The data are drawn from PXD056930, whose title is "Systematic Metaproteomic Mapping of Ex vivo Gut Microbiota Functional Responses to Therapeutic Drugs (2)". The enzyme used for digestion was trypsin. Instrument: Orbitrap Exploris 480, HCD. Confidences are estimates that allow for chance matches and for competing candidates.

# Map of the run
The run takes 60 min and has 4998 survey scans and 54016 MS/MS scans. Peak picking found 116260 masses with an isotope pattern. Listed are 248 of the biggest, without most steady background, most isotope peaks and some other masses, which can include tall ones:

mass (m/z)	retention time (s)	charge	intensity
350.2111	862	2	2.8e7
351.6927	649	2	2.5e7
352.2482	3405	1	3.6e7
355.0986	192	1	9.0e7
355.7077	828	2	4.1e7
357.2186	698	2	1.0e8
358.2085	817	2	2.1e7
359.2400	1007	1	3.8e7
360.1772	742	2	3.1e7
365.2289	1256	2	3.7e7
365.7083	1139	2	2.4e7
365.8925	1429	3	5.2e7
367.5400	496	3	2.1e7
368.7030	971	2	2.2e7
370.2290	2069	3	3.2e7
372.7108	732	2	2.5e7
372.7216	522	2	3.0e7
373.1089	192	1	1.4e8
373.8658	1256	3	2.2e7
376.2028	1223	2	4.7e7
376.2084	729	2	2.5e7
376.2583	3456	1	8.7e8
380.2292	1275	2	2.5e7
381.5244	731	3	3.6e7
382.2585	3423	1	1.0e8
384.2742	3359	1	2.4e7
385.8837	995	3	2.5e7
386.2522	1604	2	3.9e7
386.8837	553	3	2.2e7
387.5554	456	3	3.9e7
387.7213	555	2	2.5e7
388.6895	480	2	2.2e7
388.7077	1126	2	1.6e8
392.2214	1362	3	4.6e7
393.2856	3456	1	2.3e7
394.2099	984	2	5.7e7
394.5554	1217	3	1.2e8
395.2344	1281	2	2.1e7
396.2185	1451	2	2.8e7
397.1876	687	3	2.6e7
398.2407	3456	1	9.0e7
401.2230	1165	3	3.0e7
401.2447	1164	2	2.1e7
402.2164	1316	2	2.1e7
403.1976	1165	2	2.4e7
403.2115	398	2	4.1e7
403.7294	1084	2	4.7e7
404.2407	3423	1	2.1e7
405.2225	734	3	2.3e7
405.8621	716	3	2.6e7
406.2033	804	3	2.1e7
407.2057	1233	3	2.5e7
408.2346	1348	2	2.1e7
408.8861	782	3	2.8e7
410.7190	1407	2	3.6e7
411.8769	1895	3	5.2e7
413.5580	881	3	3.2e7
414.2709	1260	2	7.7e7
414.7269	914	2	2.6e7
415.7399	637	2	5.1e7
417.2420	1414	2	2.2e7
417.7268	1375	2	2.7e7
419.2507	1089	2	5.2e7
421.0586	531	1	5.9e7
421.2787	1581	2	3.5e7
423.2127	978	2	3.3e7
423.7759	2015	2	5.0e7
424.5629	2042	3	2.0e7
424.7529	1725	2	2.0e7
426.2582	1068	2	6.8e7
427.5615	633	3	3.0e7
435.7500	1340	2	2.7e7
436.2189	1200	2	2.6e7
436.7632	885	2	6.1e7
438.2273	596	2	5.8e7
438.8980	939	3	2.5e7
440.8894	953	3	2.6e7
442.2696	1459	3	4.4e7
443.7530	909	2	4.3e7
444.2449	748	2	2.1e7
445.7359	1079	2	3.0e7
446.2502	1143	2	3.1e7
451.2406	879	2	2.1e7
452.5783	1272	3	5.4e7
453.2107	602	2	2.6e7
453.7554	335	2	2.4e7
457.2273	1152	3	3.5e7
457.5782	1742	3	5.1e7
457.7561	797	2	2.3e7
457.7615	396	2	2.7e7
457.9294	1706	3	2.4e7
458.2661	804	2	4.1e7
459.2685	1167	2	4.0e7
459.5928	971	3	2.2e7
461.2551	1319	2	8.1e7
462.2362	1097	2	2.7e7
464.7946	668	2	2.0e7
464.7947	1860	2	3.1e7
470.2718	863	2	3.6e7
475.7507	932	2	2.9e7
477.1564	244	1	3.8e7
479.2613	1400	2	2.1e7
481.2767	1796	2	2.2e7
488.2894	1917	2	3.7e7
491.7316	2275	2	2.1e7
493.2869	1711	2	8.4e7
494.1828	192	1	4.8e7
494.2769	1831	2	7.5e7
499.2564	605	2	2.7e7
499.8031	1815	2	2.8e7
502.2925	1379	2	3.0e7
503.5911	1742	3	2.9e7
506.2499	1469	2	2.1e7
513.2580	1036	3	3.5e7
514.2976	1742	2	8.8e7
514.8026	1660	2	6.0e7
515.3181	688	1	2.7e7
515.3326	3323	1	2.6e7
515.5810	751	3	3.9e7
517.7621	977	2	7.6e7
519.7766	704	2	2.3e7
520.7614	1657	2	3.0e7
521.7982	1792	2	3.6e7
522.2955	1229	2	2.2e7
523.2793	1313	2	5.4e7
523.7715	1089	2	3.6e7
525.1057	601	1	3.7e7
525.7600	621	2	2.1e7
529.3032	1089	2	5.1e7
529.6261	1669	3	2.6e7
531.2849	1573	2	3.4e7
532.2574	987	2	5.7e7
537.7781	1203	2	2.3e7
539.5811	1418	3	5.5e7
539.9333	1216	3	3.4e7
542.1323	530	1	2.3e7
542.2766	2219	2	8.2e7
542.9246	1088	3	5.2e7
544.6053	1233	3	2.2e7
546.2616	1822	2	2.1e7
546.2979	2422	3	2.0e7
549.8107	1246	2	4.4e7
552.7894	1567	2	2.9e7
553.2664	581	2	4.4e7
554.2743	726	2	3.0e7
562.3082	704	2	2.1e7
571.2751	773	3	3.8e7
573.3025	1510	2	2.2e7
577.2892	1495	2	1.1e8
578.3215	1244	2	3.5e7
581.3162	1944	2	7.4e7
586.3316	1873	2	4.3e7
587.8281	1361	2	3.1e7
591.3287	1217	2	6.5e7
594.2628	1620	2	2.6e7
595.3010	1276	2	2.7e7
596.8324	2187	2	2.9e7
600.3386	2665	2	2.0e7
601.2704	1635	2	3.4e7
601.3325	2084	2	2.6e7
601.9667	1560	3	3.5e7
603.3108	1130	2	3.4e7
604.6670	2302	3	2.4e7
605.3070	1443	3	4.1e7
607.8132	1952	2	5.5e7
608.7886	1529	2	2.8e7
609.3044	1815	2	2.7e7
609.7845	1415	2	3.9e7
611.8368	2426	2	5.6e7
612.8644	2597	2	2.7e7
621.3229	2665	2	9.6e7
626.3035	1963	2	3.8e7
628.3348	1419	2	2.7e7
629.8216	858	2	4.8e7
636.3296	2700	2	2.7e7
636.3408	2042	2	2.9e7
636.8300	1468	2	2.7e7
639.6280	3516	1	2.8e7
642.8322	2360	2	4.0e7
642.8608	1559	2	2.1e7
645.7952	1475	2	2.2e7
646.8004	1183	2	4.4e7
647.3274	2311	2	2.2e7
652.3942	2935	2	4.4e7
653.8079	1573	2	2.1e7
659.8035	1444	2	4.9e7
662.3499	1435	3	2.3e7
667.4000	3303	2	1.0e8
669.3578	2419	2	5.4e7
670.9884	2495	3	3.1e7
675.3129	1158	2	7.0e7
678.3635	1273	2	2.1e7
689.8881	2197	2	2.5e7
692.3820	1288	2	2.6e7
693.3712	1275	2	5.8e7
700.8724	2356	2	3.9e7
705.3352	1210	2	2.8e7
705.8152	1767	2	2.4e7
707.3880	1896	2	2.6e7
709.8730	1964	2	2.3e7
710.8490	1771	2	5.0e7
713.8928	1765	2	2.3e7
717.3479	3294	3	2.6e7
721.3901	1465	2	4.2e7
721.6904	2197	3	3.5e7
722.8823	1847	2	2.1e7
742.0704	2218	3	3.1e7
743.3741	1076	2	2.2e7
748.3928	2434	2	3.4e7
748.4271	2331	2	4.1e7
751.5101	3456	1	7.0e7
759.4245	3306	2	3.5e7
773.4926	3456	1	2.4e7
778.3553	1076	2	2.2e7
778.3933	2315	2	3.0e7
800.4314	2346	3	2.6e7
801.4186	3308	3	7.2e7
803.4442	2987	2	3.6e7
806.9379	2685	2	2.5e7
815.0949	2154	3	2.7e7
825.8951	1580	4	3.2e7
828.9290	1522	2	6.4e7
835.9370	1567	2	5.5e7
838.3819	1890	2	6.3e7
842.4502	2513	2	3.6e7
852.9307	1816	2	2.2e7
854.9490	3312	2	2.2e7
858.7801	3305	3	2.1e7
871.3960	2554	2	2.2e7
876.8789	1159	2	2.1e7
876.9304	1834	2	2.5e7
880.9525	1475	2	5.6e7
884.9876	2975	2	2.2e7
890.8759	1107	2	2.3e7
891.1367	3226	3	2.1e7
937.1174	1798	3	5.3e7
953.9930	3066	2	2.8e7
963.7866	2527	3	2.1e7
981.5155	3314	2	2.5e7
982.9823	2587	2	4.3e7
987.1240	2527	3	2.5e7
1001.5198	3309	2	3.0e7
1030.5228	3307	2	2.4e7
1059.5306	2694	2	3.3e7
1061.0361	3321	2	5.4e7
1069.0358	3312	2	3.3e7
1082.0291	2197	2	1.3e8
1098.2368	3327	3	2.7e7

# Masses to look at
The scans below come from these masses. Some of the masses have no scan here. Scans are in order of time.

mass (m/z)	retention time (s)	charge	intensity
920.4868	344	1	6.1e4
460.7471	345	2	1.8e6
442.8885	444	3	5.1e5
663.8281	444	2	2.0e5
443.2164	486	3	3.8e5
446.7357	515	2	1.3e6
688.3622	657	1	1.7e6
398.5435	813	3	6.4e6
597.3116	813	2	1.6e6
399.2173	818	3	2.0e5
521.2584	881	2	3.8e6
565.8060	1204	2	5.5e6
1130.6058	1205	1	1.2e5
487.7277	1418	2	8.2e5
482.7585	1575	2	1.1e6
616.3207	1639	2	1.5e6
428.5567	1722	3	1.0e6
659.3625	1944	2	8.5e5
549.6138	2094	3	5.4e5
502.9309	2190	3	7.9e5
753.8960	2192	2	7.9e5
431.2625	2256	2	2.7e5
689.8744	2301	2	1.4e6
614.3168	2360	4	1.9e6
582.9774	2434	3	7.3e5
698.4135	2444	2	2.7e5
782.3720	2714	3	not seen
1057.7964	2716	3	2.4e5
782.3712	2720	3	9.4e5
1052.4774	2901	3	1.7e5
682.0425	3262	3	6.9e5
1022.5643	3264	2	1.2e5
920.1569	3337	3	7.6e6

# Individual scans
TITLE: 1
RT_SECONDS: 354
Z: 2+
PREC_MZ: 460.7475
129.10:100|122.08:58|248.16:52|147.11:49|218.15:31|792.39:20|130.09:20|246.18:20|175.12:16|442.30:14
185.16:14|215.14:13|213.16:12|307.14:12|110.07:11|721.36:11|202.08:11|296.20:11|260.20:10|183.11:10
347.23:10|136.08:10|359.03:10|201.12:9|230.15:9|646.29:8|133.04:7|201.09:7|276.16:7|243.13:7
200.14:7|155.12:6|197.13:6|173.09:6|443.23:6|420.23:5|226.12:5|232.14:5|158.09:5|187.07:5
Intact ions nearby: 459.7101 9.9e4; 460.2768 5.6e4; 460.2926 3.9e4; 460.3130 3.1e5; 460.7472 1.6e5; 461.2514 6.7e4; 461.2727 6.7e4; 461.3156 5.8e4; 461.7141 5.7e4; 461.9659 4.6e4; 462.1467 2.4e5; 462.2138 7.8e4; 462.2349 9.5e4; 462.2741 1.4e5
Interpretation: KAATELC[Carbamidomethyl]K
Probability: 99%
Other possibilities: none
Labelled peaks:
129.10 y1-H2O
147.11 y1
792.39 y7
130.09 y1-NH3
307.14 y2
721.36 y6
183.11 b2-NH3
133.04 Imm-C(cam)
200.14 b2
420.23 y3

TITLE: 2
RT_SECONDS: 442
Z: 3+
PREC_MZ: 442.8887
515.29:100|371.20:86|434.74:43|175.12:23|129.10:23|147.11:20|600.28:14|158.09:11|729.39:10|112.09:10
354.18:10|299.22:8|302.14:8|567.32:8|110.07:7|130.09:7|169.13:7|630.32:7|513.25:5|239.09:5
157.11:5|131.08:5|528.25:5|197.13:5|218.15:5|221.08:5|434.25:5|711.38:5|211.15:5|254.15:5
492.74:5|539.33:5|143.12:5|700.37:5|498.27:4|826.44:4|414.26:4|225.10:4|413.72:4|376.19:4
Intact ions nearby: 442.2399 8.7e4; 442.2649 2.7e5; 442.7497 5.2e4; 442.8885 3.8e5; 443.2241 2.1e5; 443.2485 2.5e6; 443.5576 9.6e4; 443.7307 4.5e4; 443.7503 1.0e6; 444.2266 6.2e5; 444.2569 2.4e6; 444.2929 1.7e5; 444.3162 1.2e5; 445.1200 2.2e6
Interpretation: GTLAGNNVSHSNR
Probability: 99%
Other possibilities: none
Labelled peaks:
175.12 y1
600.28 y5
158.09 y1-NH3
112.09 Imm-R-NH3
110.07 Imm-H
513.25 y4
157.11 y1-H2O
131.08 a2
528.25 y10++
254.15 b3-H2O
492.74 y9++
376.19 y3
Looks chimeric with: RVDPVSGR (2+, m/z 443.25): b3 371.20, y5 515.29, b5 567.32, y6 630.32, b7 711.38, y7 729.39

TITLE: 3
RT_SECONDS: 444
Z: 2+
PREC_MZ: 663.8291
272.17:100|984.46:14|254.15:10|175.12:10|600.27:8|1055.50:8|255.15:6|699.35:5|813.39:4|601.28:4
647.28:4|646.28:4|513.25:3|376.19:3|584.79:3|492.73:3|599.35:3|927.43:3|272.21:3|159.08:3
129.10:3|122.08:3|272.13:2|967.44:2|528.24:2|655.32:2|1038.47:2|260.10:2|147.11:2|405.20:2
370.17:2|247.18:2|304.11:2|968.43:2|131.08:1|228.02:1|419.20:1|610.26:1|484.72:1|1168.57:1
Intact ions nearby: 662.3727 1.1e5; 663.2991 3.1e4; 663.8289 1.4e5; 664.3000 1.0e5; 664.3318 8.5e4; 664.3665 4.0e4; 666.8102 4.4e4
Same neutral mass as scan 2, in a different charge state and at about the same time. Recurring here: scan 2's y1, y3, y4, y5, y9++ and y10++.
Interpretation: GTLAGNNVSHSNR
Probability: 99%
Other possibilities: none
Labelled peaks:
984.46 y9
254.15 b3-H2O
175.12 y1
600.27 y5
1055.50 y10
699.35 y6
813.39 y7
513.25 y4
376.19 y3
584.79 y11++
492.73 y9++
927.43 y8
159.08 b2
272.13 y2-NH3
967.44 y9-NH3
528.24 y10++
655.32 prec-NH3++
1038.47 y10-NH3
131.08 a2
1168.57 y11

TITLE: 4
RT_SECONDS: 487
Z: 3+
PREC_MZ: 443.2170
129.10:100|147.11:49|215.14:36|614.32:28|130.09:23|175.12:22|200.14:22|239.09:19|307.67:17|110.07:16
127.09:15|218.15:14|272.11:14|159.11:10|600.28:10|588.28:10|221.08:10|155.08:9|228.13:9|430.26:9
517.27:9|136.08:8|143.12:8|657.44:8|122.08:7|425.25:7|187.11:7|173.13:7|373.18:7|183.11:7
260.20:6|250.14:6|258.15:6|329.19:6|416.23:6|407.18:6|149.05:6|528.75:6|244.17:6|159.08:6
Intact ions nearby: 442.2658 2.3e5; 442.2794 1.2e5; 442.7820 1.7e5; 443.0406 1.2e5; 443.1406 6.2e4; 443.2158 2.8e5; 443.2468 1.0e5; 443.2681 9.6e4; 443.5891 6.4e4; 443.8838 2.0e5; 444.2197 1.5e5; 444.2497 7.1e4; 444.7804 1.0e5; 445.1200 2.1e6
Interpretation: GTLAGN[Deamidated]NVSHSNR
Probability: 25%
Other possibilities: GTLAGNN[Deamidated]VSHSNR (20%); KSEADHLEEAAK (10%)
Labelled peaks under the best match:
175.12 y1
110.07 Imm-H
600.28 y5
528.75 y10++
244.17 a3
159.08 b2

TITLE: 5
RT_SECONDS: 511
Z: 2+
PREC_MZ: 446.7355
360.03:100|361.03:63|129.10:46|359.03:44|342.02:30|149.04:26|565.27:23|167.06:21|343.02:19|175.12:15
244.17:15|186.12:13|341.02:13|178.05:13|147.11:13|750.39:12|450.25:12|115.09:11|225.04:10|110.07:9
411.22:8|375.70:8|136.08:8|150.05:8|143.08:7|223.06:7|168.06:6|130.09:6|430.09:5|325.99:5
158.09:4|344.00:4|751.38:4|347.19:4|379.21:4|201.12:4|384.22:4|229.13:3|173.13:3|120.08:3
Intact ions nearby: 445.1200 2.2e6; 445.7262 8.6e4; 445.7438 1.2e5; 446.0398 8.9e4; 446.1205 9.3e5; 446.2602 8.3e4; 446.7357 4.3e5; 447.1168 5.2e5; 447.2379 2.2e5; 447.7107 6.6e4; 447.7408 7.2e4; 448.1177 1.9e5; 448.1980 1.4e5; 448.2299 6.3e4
Interpretation: AAGKDAFGR
Probability: 99%
Other possibilities: none
Labelled peaks:
565.27 y5
175.12 y1
750.39 y7
450.25 y4
115.09 a2
411.22 y8++
375.70 y7++
143.08 b2
158.09 y1-NH3
347.19 y6++
379.21 y3
120.08 Imm-F

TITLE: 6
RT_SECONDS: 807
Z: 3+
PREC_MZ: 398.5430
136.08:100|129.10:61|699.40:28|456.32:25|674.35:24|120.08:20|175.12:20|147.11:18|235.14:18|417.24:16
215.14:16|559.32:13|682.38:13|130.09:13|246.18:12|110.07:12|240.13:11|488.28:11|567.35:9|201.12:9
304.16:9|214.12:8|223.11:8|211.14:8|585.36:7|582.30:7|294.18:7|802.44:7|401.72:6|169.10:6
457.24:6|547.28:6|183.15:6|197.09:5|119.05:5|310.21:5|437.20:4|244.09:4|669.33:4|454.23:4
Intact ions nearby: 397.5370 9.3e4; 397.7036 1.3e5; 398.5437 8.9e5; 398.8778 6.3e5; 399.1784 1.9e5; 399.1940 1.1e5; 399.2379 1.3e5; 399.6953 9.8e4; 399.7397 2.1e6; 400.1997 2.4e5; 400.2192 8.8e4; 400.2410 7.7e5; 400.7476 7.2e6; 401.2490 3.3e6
Interpretation: YVEKDAALER
Probability: 99%
Other possibilities: none
Labelled peaks:
136.08 Imm-Y
674.35 y6
175.12 y1
235.14 a2
417.24 y3
559.32 y5
488.28 y4
304.16 y2
802.44 y7
401.72 y7++
457.24 y8-H2O++

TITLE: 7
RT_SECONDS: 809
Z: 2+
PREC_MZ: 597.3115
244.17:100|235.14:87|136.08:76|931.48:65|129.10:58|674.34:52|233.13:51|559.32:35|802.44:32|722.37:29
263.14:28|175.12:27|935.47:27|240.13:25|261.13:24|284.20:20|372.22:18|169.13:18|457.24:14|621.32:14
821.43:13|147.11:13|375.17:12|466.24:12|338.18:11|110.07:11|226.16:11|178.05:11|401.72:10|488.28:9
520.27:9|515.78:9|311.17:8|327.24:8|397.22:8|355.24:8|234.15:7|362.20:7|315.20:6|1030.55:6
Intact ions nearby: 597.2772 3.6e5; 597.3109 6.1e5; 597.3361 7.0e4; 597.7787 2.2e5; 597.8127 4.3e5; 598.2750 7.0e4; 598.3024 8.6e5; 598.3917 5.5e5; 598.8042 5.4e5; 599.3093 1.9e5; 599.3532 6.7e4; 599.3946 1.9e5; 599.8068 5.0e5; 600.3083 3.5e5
Same neutral mass as scan 6, in a different charge state and at about the same time. Recurring here: that scan's y1, y4, y5, y6, y7 and y7++.
Interpretation: YVEKDAALER
Probability: 99%
Other possibilities: none
Labelled peaks:
235.14 a2
136.08 Imm-Y
931.48 y8
674.34 y6
559.32 y5
802.44 y7
263.14 b2
175.12 y1
457.24 y8-H2O++
466.24 y8++
401.72 y7++
488.28 y4
520.27 b4
515.78 y9++
1030.55 y9
Looks chimeric with: M[Oxidation]LNVTTSAQSK (2+, m/z 598.30): y1 147.11, y2 234.15, b2 261.13, y3 362.20, b3 375.17, y6 621.32, y7 722.37, y8 821.43, y9 935.47

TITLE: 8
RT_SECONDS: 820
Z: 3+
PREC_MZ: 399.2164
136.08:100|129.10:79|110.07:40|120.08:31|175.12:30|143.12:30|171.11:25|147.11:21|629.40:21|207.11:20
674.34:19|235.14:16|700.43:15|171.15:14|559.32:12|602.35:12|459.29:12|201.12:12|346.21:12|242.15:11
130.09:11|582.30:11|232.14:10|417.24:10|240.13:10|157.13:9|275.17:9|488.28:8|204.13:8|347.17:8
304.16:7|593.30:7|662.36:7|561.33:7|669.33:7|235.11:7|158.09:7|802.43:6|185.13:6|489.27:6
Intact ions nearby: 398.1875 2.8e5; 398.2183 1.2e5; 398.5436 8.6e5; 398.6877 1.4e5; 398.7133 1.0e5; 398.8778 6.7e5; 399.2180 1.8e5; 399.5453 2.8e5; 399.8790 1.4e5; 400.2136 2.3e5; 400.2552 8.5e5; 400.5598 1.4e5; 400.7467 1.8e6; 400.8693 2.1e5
Interpretation: YVEKDAALER with an M+2 precursor
Probability: 90%
Other possibilities: none
Labelled peaks:
136.08 Imm-Y
175.12 y1
674.34 y6
235.14 a2
559.32 y5
417.24 y3
488.28 y4
304.16 y2
158.09 y1-NH3
802.43 y7

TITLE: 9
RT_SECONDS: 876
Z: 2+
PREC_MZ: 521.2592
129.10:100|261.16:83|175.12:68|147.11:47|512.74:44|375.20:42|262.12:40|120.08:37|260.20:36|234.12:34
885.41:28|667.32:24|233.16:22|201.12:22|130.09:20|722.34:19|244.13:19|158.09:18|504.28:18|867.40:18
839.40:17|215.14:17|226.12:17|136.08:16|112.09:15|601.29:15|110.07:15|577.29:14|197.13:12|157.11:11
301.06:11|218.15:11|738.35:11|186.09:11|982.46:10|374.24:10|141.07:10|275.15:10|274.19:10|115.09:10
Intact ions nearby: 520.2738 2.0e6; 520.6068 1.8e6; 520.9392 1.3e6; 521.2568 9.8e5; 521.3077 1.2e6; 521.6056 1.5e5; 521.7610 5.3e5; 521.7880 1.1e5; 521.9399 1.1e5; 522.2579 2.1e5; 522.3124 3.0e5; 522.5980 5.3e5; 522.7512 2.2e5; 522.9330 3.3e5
Interpretation: RYFAEAER
Probability: 99%
Other possibilities: none
Labelled peaks:
175.12 y1
512.74 prec-NH3++
375.20 y3
120.08 Imm-F
885.41 y7
667.32 b5
722.34 y6
158.09 y1-NH3
867.40 b7
839.40 a7
136.08 Imm-Y
112.09 Imm-R-NH3
157.11 y1-H2O
738.35 b6

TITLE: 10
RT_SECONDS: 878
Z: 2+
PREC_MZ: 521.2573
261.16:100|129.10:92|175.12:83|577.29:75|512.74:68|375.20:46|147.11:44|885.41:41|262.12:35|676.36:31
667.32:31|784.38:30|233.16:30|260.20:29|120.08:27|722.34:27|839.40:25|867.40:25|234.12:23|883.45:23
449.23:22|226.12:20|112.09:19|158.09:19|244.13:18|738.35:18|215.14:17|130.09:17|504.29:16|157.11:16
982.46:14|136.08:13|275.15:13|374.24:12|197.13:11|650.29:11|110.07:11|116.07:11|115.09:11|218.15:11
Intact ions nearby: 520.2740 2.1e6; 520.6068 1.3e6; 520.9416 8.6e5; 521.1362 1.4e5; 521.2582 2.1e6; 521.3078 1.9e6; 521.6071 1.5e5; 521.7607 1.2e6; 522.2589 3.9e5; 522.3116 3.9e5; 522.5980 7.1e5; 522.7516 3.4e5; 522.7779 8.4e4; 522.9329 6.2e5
Same precursor as scan 9 and at about the same time. Recurring here: scan 9's b5, b6, b7, y1, y3, y6 and y7.
Interpretation: RYFAEAER
Probability: 99%
Other possibilities: none
Labelled peaks:
175.12 y1
512.74 prec-NH3++
375.20 y3
885.41 y7
667.32 b5
120.08 Imm-F
722.34 y6
839.40 a7
867.40 b7
449.23 b3-H2O
112.09 Imm-R-NH3
158.09 y1-NH3
738.35 b6
136.08 Imm-Y
650.29 b5-NH3

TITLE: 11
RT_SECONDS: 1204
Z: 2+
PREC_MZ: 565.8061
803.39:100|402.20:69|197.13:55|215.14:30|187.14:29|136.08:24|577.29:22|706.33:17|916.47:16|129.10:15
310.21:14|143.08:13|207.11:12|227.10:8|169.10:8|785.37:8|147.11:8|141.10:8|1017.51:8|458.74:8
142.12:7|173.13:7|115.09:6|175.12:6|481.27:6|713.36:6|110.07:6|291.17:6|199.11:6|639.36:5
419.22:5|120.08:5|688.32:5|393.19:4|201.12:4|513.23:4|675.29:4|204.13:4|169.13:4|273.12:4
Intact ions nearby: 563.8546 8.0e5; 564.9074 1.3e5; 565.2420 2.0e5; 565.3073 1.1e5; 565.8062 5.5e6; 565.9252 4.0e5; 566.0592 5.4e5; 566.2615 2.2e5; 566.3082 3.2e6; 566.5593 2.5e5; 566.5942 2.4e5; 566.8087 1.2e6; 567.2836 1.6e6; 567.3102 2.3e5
Interpretation: ITLPEGTQSGK
Probability: 99%
Other possibilities: none
Labelled peaks:
803.39 y8
402.20 y8++
197.13 b2-H2O
215.14 b2
187.14 a2
577.29 y6
706.33 y7
916.47 y9
129.10 y1-H2O
310.21 b3-H2O
227.10 internal PE
785.37 y8-H2O
147.11 y1
1017.51 y10
458.74 y9++
291.17 y3
199.11 internal PE-CO
419.22 y4
688.32 y7-H2O
393.19 y8-H2O++
513.23 internal PEGTQ
204.13 y2
273.12 internal QSG

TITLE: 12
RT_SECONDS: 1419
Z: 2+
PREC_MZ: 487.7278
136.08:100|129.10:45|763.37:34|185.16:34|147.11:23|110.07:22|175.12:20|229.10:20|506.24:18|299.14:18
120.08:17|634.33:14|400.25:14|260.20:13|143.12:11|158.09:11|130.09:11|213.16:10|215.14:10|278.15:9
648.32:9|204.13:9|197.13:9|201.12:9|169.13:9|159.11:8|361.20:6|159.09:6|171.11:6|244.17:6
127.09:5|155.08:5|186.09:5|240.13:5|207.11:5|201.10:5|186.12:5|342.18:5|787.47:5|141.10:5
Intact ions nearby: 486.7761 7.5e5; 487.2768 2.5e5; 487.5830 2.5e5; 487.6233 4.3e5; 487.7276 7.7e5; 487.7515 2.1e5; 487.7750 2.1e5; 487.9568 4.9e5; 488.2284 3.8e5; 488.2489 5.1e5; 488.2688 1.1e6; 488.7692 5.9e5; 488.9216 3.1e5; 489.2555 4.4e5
Interpretation: YYAAPMMK
Probability: 98%
Other possibilities: none
Labelled peaks:
136.08 Imm-Y
129.10 y1-H2O
147.11 y1
506.24 y4
299.14 a2
130.09 y1-NH3
278.15 y2
648.32 y6
240.13 internal AAP

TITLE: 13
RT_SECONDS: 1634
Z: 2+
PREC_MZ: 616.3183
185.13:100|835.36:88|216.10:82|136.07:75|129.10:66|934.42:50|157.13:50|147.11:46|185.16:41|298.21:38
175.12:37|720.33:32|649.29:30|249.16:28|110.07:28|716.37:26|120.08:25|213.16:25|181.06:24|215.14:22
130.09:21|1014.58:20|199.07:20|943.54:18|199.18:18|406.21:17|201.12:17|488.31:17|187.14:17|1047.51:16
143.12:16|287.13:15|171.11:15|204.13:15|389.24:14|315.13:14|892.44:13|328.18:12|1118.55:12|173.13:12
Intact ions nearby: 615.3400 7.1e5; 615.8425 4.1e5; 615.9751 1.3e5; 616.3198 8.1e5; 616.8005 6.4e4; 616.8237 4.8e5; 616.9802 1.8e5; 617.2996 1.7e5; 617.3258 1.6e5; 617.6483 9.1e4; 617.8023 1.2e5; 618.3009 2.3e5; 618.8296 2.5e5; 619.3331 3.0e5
Interpretation: LALVDAGADC[Carbamidomethyl]VK
Probability: 99%
Other possibilities: none
Labelled peaks:
185.13 b2
835.36 y8
129.10 y1-H2O
934.42 y9
157.13 a2
147.11 y1
185.16 internal LV-CO
298.21 b3
720.33 y7
649.29 y6
213.16 internal LV
130.09 y1-NH3
406.21 y3
1047.51 y10
315.13 internal DAGA
328.18 internal LVD
1118.55 y11

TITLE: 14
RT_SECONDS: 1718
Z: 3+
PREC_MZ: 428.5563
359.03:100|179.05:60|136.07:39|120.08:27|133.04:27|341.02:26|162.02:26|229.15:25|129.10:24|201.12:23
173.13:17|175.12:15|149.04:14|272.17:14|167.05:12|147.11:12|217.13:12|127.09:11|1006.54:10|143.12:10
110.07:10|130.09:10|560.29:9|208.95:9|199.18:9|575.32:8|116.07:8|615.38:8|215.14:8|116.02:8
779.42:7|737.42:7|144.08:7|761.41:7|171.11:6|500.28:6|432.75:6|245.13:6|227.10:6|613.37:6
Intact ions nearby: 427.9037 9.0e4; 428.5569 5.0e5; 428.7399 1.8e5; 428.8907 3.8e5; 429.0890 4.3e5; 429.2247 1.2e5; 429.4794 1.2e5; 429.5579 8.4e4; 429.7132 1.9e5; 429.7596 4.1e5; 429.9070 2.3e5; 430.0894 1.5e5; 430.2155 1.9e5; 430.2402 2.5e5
Interpretation: KRPFYSINVC[Carbamidomethyl]
Probability: 80%
Other possibilities: none
Labelled peaks:
179.05 y1
136.07 Imm-Y
120.08 Imm-F
133.04 Imm-C(cam)
1006.54 b8
779.42 b6
761.41 b6-H2O

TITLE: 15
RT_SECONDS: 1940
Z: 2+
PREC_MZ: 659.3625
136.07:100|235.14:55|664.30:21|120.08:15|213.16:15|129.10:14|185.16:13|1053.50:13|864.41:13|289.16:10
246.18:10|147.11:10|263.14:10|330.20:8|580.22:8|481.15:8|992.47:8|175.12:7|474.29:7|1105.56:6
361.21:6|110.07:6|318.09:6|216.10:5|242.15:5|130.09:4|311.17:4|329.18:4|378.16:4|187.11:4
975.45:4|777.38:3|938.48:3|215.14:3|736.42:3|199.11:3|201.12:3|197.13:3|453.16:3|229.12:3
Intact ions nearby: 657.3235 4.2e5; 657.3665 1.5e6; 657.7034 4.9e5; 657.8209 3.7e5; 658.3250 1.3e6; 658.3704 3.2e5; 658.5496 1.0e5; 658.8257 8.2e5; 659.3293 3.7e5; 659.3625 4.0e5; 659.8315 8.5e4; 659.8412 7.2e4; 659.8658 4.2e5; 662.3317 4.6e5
Interpretation: VLLQSIPYDNR
Probability: 99%
Other possibilities: none
Labelled peaks:
136.07 Imm-Y
664.30 y5
213.16 b2
185.16 a2
864.41 y7
289.16 y2
992.47 y8
175.12 y1
1105.56 y9
216.10 internal QS
242.15 internal LQ
311.17 internal LQS-H2O
329.18 internal LQS
975.45 y8-NH3
777.38 y6
201.12 internal SI

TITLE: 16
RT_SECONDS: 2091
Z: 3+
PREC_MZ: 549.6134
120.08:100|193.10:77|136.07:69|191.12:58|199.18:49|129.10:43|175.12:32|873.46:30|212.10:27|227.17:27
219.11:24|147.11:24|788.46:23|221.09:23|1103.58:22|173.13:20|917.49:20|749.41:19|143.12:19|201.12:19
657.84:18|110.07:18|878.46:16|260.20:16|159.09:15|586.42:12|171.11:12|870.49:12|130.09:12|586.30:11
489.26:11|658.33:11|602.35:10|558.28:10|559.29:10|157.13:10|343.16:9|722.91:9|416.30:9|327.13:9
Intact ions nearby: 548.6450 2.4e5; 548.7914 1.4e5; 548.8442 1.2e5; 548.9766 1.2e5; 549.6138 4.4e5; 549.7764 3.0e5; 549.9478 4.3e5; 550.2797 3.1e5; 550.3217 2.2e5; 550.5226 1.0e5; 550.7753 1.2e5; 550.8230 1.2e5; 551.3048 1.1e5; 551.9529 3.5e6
Interpretation: AFNPNWESDGILKR
Probability: 99%
Other possibilities: none
Labelled peaks:
120.08 Imm-F
191.12 a2
175.12 y1
219.11 b2
788.46 y7
1103.58 y9
917.49 y8
657.84 y11++
159.09 Imm-W
416.30 y3

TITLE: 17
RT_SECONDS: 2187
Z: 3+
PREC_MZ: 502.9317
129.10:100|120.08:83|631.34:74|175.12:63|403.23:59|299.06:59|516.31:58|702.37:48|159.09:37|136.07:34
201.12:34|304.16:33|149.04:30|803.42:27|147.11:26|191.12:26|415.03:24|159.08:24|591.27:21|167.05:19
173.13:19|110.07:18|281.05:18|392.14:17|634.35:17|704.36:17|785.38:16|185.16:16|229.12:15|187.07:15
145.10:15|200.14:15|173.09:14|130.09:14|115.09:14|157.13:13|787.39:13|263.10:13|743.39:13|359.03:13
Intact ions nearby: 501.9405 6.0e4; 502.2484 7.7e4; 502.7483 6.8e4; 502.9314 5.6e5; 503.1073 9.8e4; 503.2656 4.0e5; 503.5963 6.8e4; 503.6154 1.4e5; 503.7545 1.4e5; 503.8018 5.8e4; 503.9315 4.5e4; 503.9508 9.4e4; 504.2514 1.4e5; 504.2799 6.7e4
Interpretation: AKFDELTADLVER
Probability: 99%
Other possibilities: none
Labelled peaks:
120.08 Imm-F
631.34 y5
175.12 y1
403.23 y3
516.31 y4
702.37 y6
201.12 internal DL-CO
304.16 y2
803.42 y7
159.08 internal AD-CO
591.27 b5
392.14 internal FDE
704.36 b6
229.12 internal DL
187.07 internal AD
145.10 internal TA-CO
200.14 b2
173.09 internal TA
787.39 b7-H2O
263.10 internal FD

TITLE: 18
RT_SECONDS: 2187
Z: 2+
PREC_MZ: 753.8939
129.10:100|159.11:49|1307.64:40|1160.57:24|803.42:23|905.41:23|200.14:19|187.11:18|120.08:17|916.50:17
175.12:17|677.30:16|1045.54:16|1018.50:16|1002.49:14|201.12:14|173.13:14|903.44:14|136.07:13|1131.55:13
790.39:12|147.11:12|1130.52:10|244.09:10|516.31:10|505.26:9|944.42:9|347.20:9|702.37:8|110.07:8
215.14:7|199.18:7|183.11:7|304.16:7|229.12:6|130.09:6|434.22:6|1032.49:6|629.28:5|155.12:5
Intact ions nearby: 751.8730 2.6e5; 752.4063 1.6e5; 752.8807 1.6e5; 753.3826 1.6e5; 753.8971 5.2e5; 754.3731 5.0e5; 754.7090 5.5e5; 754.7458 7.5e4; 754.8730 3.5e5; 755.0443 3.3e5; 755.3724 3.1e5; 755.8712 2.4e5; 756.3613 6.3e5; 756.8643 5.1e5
The same neutral mass as scan 17, at another charge and at about the same time. Shared peaks include scan 17's b2, y1, y2, y4, y6 and y7.
Interpretation: AKFDELTADLVER
Probability: 99%
Other possibilities: none
Labelled peaks:
1307.64 y11
1160.57 y10
803.42 y7
200.14 b2
120.08 Imm-F
916.50 y8
175.12 y1
1045.54 y9
516.31 y4
702.37 y6
183.11 b2-NH3
304.16 y2

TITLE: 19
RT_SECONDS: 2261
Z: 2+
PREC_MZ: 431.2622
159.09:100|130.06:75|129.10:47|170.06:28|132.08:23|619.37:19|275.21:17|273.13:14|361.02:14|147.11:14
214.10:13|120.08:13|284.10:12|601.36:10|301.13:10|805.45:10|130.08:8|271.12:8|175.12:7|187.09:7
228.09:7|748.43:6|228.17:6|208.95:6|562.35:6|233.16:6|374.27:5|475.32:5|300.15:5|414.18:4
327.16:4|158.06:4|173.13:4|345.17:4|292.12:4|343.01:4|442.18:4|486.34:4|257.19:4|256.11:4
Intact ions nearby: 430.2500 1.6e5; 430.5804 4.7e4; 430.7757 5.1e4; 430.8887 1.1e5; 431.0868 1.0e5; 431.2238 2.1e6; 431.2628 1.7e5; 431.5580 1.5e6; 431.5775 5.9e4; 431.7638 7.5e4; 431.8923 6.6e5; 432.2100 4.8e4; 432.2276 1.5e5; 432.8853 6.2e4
Interpretation: none found

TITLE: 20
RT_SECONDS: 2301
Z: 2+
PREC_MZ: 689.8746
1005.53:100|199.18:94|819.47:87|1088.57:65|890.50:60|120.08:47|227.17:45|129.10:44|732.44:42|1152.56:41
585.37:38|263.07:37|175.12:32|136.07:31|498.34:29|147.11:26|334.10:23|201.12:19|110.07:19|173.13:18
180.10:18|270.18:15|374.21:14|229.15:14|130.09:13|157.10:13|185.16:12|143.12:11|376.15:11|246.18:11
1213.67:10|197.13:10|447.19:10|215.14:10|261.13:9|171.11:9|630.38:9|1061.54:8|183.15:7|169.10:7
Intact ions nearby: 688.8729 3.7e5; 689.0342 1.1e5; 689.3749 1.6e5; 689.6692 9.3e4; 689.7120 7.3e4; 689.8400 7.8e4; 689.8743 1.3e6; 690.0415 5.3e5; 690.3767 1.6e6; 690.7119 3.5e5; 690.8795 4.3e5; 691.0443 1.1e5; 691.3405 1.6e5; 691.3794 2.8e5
Interpretation: IIM[Oxidation]DASFSPILR
Probability: 99%
Other possibilities: none
Labelled peaks:
1005.53 y9
199.18 a2
819.47 y7
1088.57 y10-CH4SO
890.50 y8
120.08 Imm-F
227.17 b2
732.44 y6
1152.56 y10
585.37 y5
263.07 internal M[Oxidation]D
175.12 y1
498.34 y4
334.10 internal M[Oxidation]DA
374.21 b3
376.15 internal IM[Oxidation]D
447.19 internal IM[Oxidation]DA
261.13 internal IM[Oxidation]

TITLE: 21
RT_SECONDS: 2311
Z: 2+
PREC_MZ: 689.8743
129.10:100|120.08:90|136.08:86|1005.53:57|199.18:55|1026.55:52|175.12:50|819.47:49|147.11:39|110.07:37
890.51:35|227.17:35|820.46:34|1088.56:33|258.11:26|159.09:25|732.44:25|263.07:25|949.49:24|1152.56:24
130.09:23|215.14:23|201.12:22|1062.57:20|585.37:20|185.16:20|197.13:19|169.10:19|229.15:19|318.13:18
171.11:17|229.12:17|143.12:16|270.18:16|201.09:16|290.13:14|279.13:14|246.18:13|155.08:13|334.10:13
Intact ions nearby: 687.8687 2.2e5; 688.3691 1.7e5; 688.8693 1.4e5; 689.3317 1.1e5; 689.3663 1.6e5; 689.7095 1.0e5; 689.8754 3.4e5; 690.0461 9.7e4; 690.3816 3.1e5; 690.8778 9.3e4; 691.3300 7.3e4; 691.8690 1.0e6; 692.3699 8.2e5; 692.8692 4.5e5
Same precursor as scan 20 and at about the same time. Recurring here: scan 20's b2, y1, y5, y6, y7, y8, y9 and y10.
Interpretation: IIM[Oxidation]DASFSPILR
Probability: 99%
Other possibilities: none
Labelled peaks:
120.08 Imm-F
1005.53 y9
199.18 a2
175.12 y1
819.47 y7
890.51 y8
227.17 b2
1088.56 y10-CH4SO
732.44 y6
1152.56 y10
585.37 y5
334.10 internal M[Oxidation]DA

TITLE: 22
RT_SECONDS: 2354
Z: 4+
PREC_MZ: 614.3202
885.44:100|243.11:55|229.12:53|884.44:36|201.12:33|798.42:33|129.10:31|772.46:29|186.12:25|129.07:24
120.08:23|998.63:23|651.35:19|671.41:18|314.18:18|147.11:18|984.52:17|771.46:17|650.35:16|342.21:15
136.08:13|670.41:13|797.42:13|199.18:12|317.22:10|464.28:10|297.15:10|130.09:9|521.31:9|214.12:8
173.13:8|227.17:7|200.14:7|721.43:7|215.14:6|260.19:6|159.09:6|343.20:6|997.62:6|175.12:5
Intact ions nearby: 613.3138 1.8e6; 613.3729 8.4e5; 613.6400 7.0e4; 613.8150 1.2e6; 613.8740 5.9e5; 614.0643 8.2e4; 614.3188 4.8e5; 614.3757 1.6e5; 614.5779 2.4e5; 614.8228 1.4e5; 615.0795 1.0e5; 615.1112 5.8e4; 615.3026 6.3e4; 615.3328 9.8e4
Interpretation: AKVDNYKELGLNSETATVFNLK
Probability: 60%
Other possibilities: none
Labelled peaks:
129.10 y1-H2O
120.08 Imm-F
147.11 y1
136.08 Imm-Y
130.09 y1-NH3
521.31 y4
200.14 b2
260.19 y2

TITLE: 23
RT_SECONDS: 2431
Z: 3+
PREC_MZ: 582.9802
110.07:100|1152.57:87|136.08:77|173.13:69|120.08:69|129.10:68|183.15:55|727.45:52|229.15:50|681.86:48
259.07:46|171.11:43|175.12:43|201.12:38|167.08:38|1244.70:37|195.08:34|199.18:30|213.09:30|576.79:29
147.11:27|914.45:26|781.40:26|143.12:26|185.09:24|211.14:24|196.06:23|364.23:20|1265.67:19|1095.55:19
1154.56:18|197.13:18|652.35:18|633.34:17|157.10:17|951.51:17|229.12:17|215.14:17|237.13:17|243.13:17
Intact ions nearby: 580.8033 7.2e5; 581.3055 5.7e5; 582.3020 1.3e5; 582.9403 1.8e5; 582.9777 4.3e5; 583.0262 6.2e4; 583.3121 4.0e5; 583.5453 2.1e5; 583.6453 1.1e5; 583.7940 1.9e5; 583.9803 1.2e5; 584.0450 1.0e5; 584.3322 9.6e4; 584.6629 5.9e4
Interpretation: LGVDPLGGSGIEYWKR
Probability: 99%
Other possibilities: none
Labelled peaks:
1152.57 y10
136.08 Imm-Y
681.86 y12++
171.11 b2
175.12 y1
576.79 y10++
781.40 y5
143.12 a2
1265.67 y11
1095.55 b12
633.34 y11++
951.51 y7

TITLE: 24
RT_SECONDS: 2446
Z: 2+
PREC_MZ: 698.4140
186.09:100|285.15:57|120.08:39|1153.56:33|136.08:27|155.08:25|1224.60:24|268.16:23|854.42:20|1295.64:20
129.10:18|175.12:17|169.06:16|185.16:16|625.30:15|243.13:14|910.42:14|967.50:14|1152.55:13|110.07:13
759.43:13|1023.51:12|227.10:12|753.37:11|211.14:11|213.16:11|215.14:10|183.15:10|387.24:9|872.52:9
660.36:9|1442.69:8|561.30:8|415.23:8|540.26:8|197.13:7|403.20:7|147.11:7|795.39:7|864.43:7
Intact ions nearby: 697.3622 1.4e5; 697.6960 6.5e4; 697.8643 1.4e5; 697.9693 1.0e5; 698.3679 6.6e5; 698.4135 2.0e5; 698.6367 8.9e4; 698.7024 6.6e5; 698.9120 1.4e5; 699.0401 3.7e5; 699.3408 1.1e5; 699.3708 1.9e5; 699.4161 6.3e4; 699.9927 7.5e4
Interpretation: LEAPLIVVATQGGK
Probability: 90%
Other possibilities: none
Labelled peaks:
129.10 y1-H2O
243.13 b2
759.43 y8
215.14 a2
872.52 y9
660.36 y7
561.30 y6
147.11 y1
Looks chimeric with: GQVVPGLFAAGEITGGVHGGNR (3+, m/z 698.37): y1 175.12, b2 186.09, b3 285.15, y4 403.20, y5 540.26, y8 753.37, y9 854.42, y10 967.50, y12 1153.56, y13 1224.60, y14 1295.64

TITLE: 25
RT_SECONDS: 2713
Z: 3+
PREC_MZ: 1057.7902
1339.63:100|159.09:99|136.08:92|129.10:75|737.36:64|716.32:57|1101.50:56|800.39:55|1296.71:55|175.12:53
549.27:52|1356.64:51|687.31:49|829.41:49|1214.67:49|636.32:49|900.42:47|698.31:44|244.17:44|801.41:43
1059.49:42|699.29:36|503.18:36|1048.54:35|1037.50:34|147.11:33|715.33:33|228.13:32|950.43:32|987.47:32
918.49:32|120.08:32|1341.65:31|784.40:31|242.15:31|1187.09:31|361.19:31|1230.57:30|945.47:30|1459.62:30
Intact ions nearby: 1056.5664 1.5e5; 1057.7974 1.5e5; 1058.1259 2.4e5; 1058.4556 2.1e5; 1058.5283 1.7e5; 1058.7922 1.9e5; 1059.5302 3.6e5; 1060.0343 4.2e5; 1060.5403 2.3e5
Interpretation: IDDDTYQVQVVSWYDNENSYTSQM[Oxidation]VR
Probability: 90%
Other possibilities: none
Labelled peaks:
159.09 Imm-W
136.08 Imm-Y
737.36 y6
1101.50 y9
175.12 y1
636.32 y5
900.42 y7
1037.50 y9-CH4SO
950.43 b8
987.47 y8
1459.62 y12

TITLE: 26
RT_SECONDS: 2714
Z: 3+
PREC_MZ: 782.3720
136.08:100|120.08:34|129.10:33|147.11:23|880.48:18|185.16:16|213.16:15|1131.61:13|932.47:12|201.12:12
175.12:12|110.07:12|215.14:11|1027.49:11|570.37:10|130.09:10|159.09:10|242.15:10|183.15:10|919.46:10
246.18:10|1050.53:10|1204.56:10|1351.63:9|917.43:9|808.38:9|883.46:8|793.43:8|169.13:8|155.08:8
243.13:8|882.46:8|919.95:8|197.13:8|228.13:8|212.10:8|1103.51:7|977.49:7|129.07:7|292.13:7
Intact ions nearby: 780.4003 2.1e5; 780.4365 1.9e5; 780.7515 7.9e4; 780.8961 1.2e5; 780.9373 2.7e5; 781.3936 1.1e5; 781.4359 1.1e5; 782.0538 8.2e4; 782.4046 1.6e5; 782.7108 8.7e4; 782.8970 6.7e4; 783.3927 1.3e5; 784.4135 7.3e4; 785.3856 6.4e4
Interpretation: AGYTDGQC[Carbamidomethyl]REDLVSAAEYLVK
Probability: 90%
Other possibilities: none
Labelled peaks:
136.08 Imm-Y
129.10 y1-H2O
147.11 y1
880.48 y8
1027.49 y18++
130.09 y1-NH3
919.46 y16++
246.18 y2
129.07 b2
292.13 b3

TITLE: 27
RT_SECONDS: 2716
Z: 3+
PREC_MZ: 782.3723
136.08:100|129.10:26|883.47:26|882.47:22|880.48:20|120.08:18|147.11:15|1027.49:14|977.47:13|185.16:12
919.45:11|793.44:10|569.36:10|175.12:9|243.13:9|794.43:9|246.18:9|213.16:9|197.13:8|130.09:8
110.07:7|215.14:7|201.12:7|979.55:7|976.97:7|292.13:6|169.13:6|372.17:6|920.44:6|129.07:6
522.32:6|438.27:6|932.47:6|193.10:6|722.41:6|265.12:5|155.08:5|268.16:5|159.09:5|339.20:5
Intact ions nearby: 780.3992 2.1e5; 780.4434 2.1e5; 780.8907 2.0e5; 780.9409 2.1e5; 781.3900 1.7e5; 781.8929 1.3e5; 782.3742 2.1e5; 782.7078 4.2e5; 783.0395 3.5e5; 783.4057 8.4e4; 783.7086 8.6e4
The same precursor as scan 26 and at about the same time. Recurring here: that scan's b2, b3, y1, y2, y8, y16++ and y18++.
Interpretation: AGYTDGQC[Carbamidomethyl]REDLVSAAEYLVK
Probability: 99%
Other possibilities: none
Labelled peaks:
136.08 Imm-Y
129.10 y1-H2O
880.48 y8
147.11 y1
1027.49 y18++
977.47 y17++ M+1
185.16 internal LV-CO
919.45 y16++
793.44 y7
246.18 y2
213.16 internal LV
130.09 y1-NH3
979.55 y9
976.97 y17++
292.13 b3
129.07 b2
522.32 y4
722.41 y6
265.12 internal YT

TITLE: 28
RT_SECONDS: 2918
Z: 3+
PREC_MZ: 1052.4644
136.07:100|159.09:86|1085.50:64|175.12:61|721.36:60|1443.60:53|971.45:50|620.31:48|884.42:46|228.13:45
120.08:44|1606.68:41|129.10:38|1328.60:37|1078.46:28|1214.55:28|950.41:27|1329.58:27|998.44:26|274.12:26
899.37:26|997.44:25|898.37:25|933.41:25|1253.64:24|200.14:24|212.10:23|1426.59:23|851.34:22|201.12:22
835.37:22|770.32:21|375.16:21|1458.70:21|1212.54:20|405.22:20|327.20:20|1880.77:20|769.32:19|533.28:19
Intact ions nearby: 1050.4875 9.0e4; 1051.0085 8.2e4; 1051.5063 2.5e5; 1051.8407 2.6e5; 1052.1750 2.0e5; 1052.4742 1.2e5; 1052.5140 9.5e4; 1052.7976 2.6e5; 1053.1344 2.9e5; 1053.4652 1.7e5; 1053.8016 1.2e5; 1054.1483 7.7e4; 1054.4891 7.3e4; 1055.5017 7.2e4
Against scan 25, this peptide measures about 15.98 Da lighter. Recurring here: that scan's b8 and y1. Shifted by that mass: that scan's y9 to 1085.50.
Interpretation: IDDDTYQVQVVSWYDNENSYTSQMVR
Probability: 99%
Other possibilities: none
Labelled peaks:
136.07 Imm-Y
159.09 Imm-W
1085.50 y9
175.12 y1
721.36 y6
1443.60 y12
971.45 y8
620.31 y5
884.42 y7
228.13 internal QV
1606.68 y13
1328.60 y11
1078.46 b9
1214.55 y10
950.41 b8
274.12 internal SW
200.14 internal QV-CO
1426.59 y12-NH3
851.34 b7
201.12 a2
405.22 y3
327.20 internal VQV
533.28 y4

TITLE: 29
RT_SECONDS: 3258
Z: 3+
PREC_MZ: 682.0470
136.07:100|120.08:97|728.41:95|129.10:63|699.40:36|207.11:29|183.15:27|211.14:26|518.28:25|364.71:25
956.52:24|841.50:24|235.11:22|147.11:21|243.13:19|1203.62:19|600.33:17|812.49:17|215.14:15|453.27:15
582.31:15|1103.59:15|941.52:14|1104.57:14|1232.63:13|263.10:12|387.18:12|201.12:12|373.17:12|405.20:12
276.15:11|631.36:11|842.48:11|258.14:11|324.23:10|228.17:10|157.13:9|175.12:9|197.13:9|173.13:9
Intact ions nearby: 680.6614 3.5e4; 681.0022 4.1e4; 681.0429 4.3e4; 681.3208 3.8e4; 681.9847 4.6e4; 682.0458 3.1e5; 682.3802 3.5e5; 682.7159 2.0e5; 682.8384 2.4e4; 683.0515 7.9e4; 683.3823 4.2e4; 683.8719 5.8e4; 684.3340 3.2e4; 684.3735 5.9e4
Interpretation: VKVGDTVIEFDLPLLEEK
Probability: 99%
Other possibilities: none
Labelled peaks:
120.08 Imm-F
728.41 y6
129.10 y1-H2O
699.40 b7
211.14 b2-NH3
518.28 y4
364.71 y6++
956.52 y8
841.50 y7
235.11 internal FD-CO
147.11 y1
243.13 internal IE
1203.62 b11
600.33 b6
812.49 b8
215.14 internal IE-CO
453.27 internal PLLE
582.31 internal PLLEE
1103.59 y9
941.52 b9
1232.63 y10
263.10 internal FD
387.18 y3-H2O
201.12 internal TV
373.17 internal VGDT
405.20 y3
276.15 y2
631.36 y5
258.14 y2-H2O
324.23 internal LPL
228.17 b2
173.13 internal TV-CO

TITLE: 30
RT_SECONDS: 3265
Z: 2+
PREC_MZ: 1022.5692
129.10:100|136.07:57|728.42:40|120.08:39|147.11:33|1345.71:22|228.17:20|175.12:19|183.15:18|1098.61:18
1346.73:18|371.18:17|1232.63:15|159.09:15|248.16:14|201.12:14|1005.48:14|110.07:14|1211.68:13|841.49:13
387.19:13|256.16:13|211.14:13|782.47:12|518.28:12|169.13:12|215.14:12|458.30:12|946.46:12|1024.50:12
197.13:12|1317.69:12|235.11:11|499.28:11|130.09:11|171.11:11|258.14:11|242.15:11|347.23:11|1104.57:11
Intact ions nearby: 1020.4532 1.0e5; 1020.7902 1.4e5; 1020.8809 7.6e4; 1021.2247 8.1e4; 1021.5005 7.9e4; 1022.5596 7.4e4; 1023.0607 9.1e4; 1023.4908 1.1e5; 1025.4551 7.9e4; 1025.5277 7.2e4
Same neutral mass as scan 29, in a different charge state and at about the same time. The peaks in common include scan 29's b2, y1, y4, y6, y7 and y10.
Interpretation: VKVGDTVIEFDLPLLEEK
Probability: 90%
Other possibilities: none
Labelled peaks:
129.10 y1-H2O
728.42 y6
120.08 Imm-F
147.11 y1
1345.71 y11
228.17 b2
1232.63 y10
841.49 y7
387.19 y3-H2O
211.14 b2-NH3
518.28 y4
499.28 b5
130.09 y1-NH3
258.14 y2-H2O

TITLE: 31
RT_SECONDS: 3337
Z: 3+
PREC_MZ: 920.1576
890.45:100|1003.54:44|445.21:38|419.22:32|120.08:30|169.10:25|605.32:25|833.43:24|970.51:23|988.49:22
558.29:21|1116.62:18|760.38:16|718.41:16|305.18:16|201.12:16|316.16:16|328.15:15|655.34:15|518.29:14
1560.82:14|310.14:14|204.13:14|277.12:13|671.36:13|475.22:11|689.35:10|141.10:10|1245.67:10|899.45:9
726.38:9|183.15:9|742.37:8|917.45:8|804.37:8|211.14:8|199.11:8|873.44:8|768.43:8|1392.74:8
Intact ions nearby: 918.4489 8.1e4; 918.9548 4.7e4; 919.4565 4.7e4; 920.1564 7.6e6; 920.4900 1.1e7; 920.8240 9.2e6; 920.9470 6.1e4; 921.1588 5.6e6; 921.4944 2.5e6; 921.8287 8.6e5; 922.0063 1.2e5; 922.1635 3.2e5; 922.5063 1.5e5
Interpretation: DLPTEFTLAPLPAFELIGDLSVNTGK
Probability: 99%
Other possibilities: none
Labelled peaks:
890.45 y9
1003.54 y10
445.21 internal PAFE
419.22 y4
120.08 Imm-F
169.10 internal AP
605.32 y6
833.43 y8
988.49 b9
558.29 internal PAFEL
1116.62 y11
718.41 y7
305.18 y3
201.12 a2
316.16 internal PAF
328.15 internal PTE
655.34 internal PLPAFE
518.29 y5
1560.82 y15
310.14 internal PTE-H2O
204.13 y2
277.12 internal EF
475.22 internal PTEF
689.35 internal PTEFTL
141.10 internal AP-CO
1245.67 y12
899.45 b8-H2O
183.15 internal LP-CO
917.45 b8
804.37 b7
211.14 internal LP
199.11 internal PT
1392.74 y13

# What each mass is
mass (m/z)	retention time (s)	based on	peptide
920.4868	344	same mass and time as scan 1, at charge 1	KAATELC[Carbamidomethyl]K
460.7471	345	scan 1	KAATELC[Carbamidomethyl]K
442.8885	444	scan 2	GTLAGNNVSHSNR
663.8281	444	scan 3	GTLAGNNVSHSNR
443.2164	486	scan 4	GTLAGN[Deamidated]NVSHSNR (only a guess)
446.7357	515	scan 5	AAGKDAFGR
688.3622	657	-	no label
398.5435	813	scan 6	YVEKDAALER
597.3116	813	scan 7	YVEKDAALER
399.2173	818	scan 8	YVEKDAALER with an M+2 precursor
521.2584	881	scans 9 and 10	RYFAEAER
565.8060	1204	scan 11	ITLPEGTQSGK
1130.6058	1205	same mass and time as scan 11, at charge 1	ITLPEGTQSGK
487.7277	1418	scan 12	YYAAPMMK
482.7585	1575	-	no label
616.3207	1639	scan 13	LALVDAGADC[Carbamidomethyl]VK
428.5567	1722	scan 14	KRPFYSINVC[Carbamidomethyl] (uncertain)
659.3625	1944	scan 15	VLLQSIPYDNR
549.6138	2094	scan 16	AFNPNWESDGILKR
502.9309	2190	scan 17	AKFDELTADLVER
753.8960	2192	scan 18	AKFDELTADLVER
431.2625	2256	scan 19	no label
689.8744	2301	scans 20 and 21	IIM[Oxidation]DASFSPILR
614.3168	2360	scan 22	AKVDNYKELGLNSETATVFNLK (uncertain)
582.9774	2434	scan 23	LGVDPLGGSGIEYWKR
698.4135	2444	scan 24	LEAPLIVVATQGGK
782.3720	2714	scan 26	AGYTDGQC[Carbamidomethyl]REDLVSAAEYLVK
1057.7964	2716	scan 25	IDDDTYQVQVVSWYDNENSYTSQM[Oxidation]VR
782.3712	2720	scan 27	AGYTDGQC[Carbamidomethyl]REDLVSAAEYLVK
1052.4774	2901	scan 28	IDDDTYQVQVVSWYDNENSYTSQMVR
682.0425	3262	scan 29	VKVGDTVIEFDLPLLEEK
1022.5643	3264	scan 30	VKVGDTVIEFDLPLLEEK
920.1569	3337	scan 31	DLPTEFTLAPLPAFELIGDLSVNTGK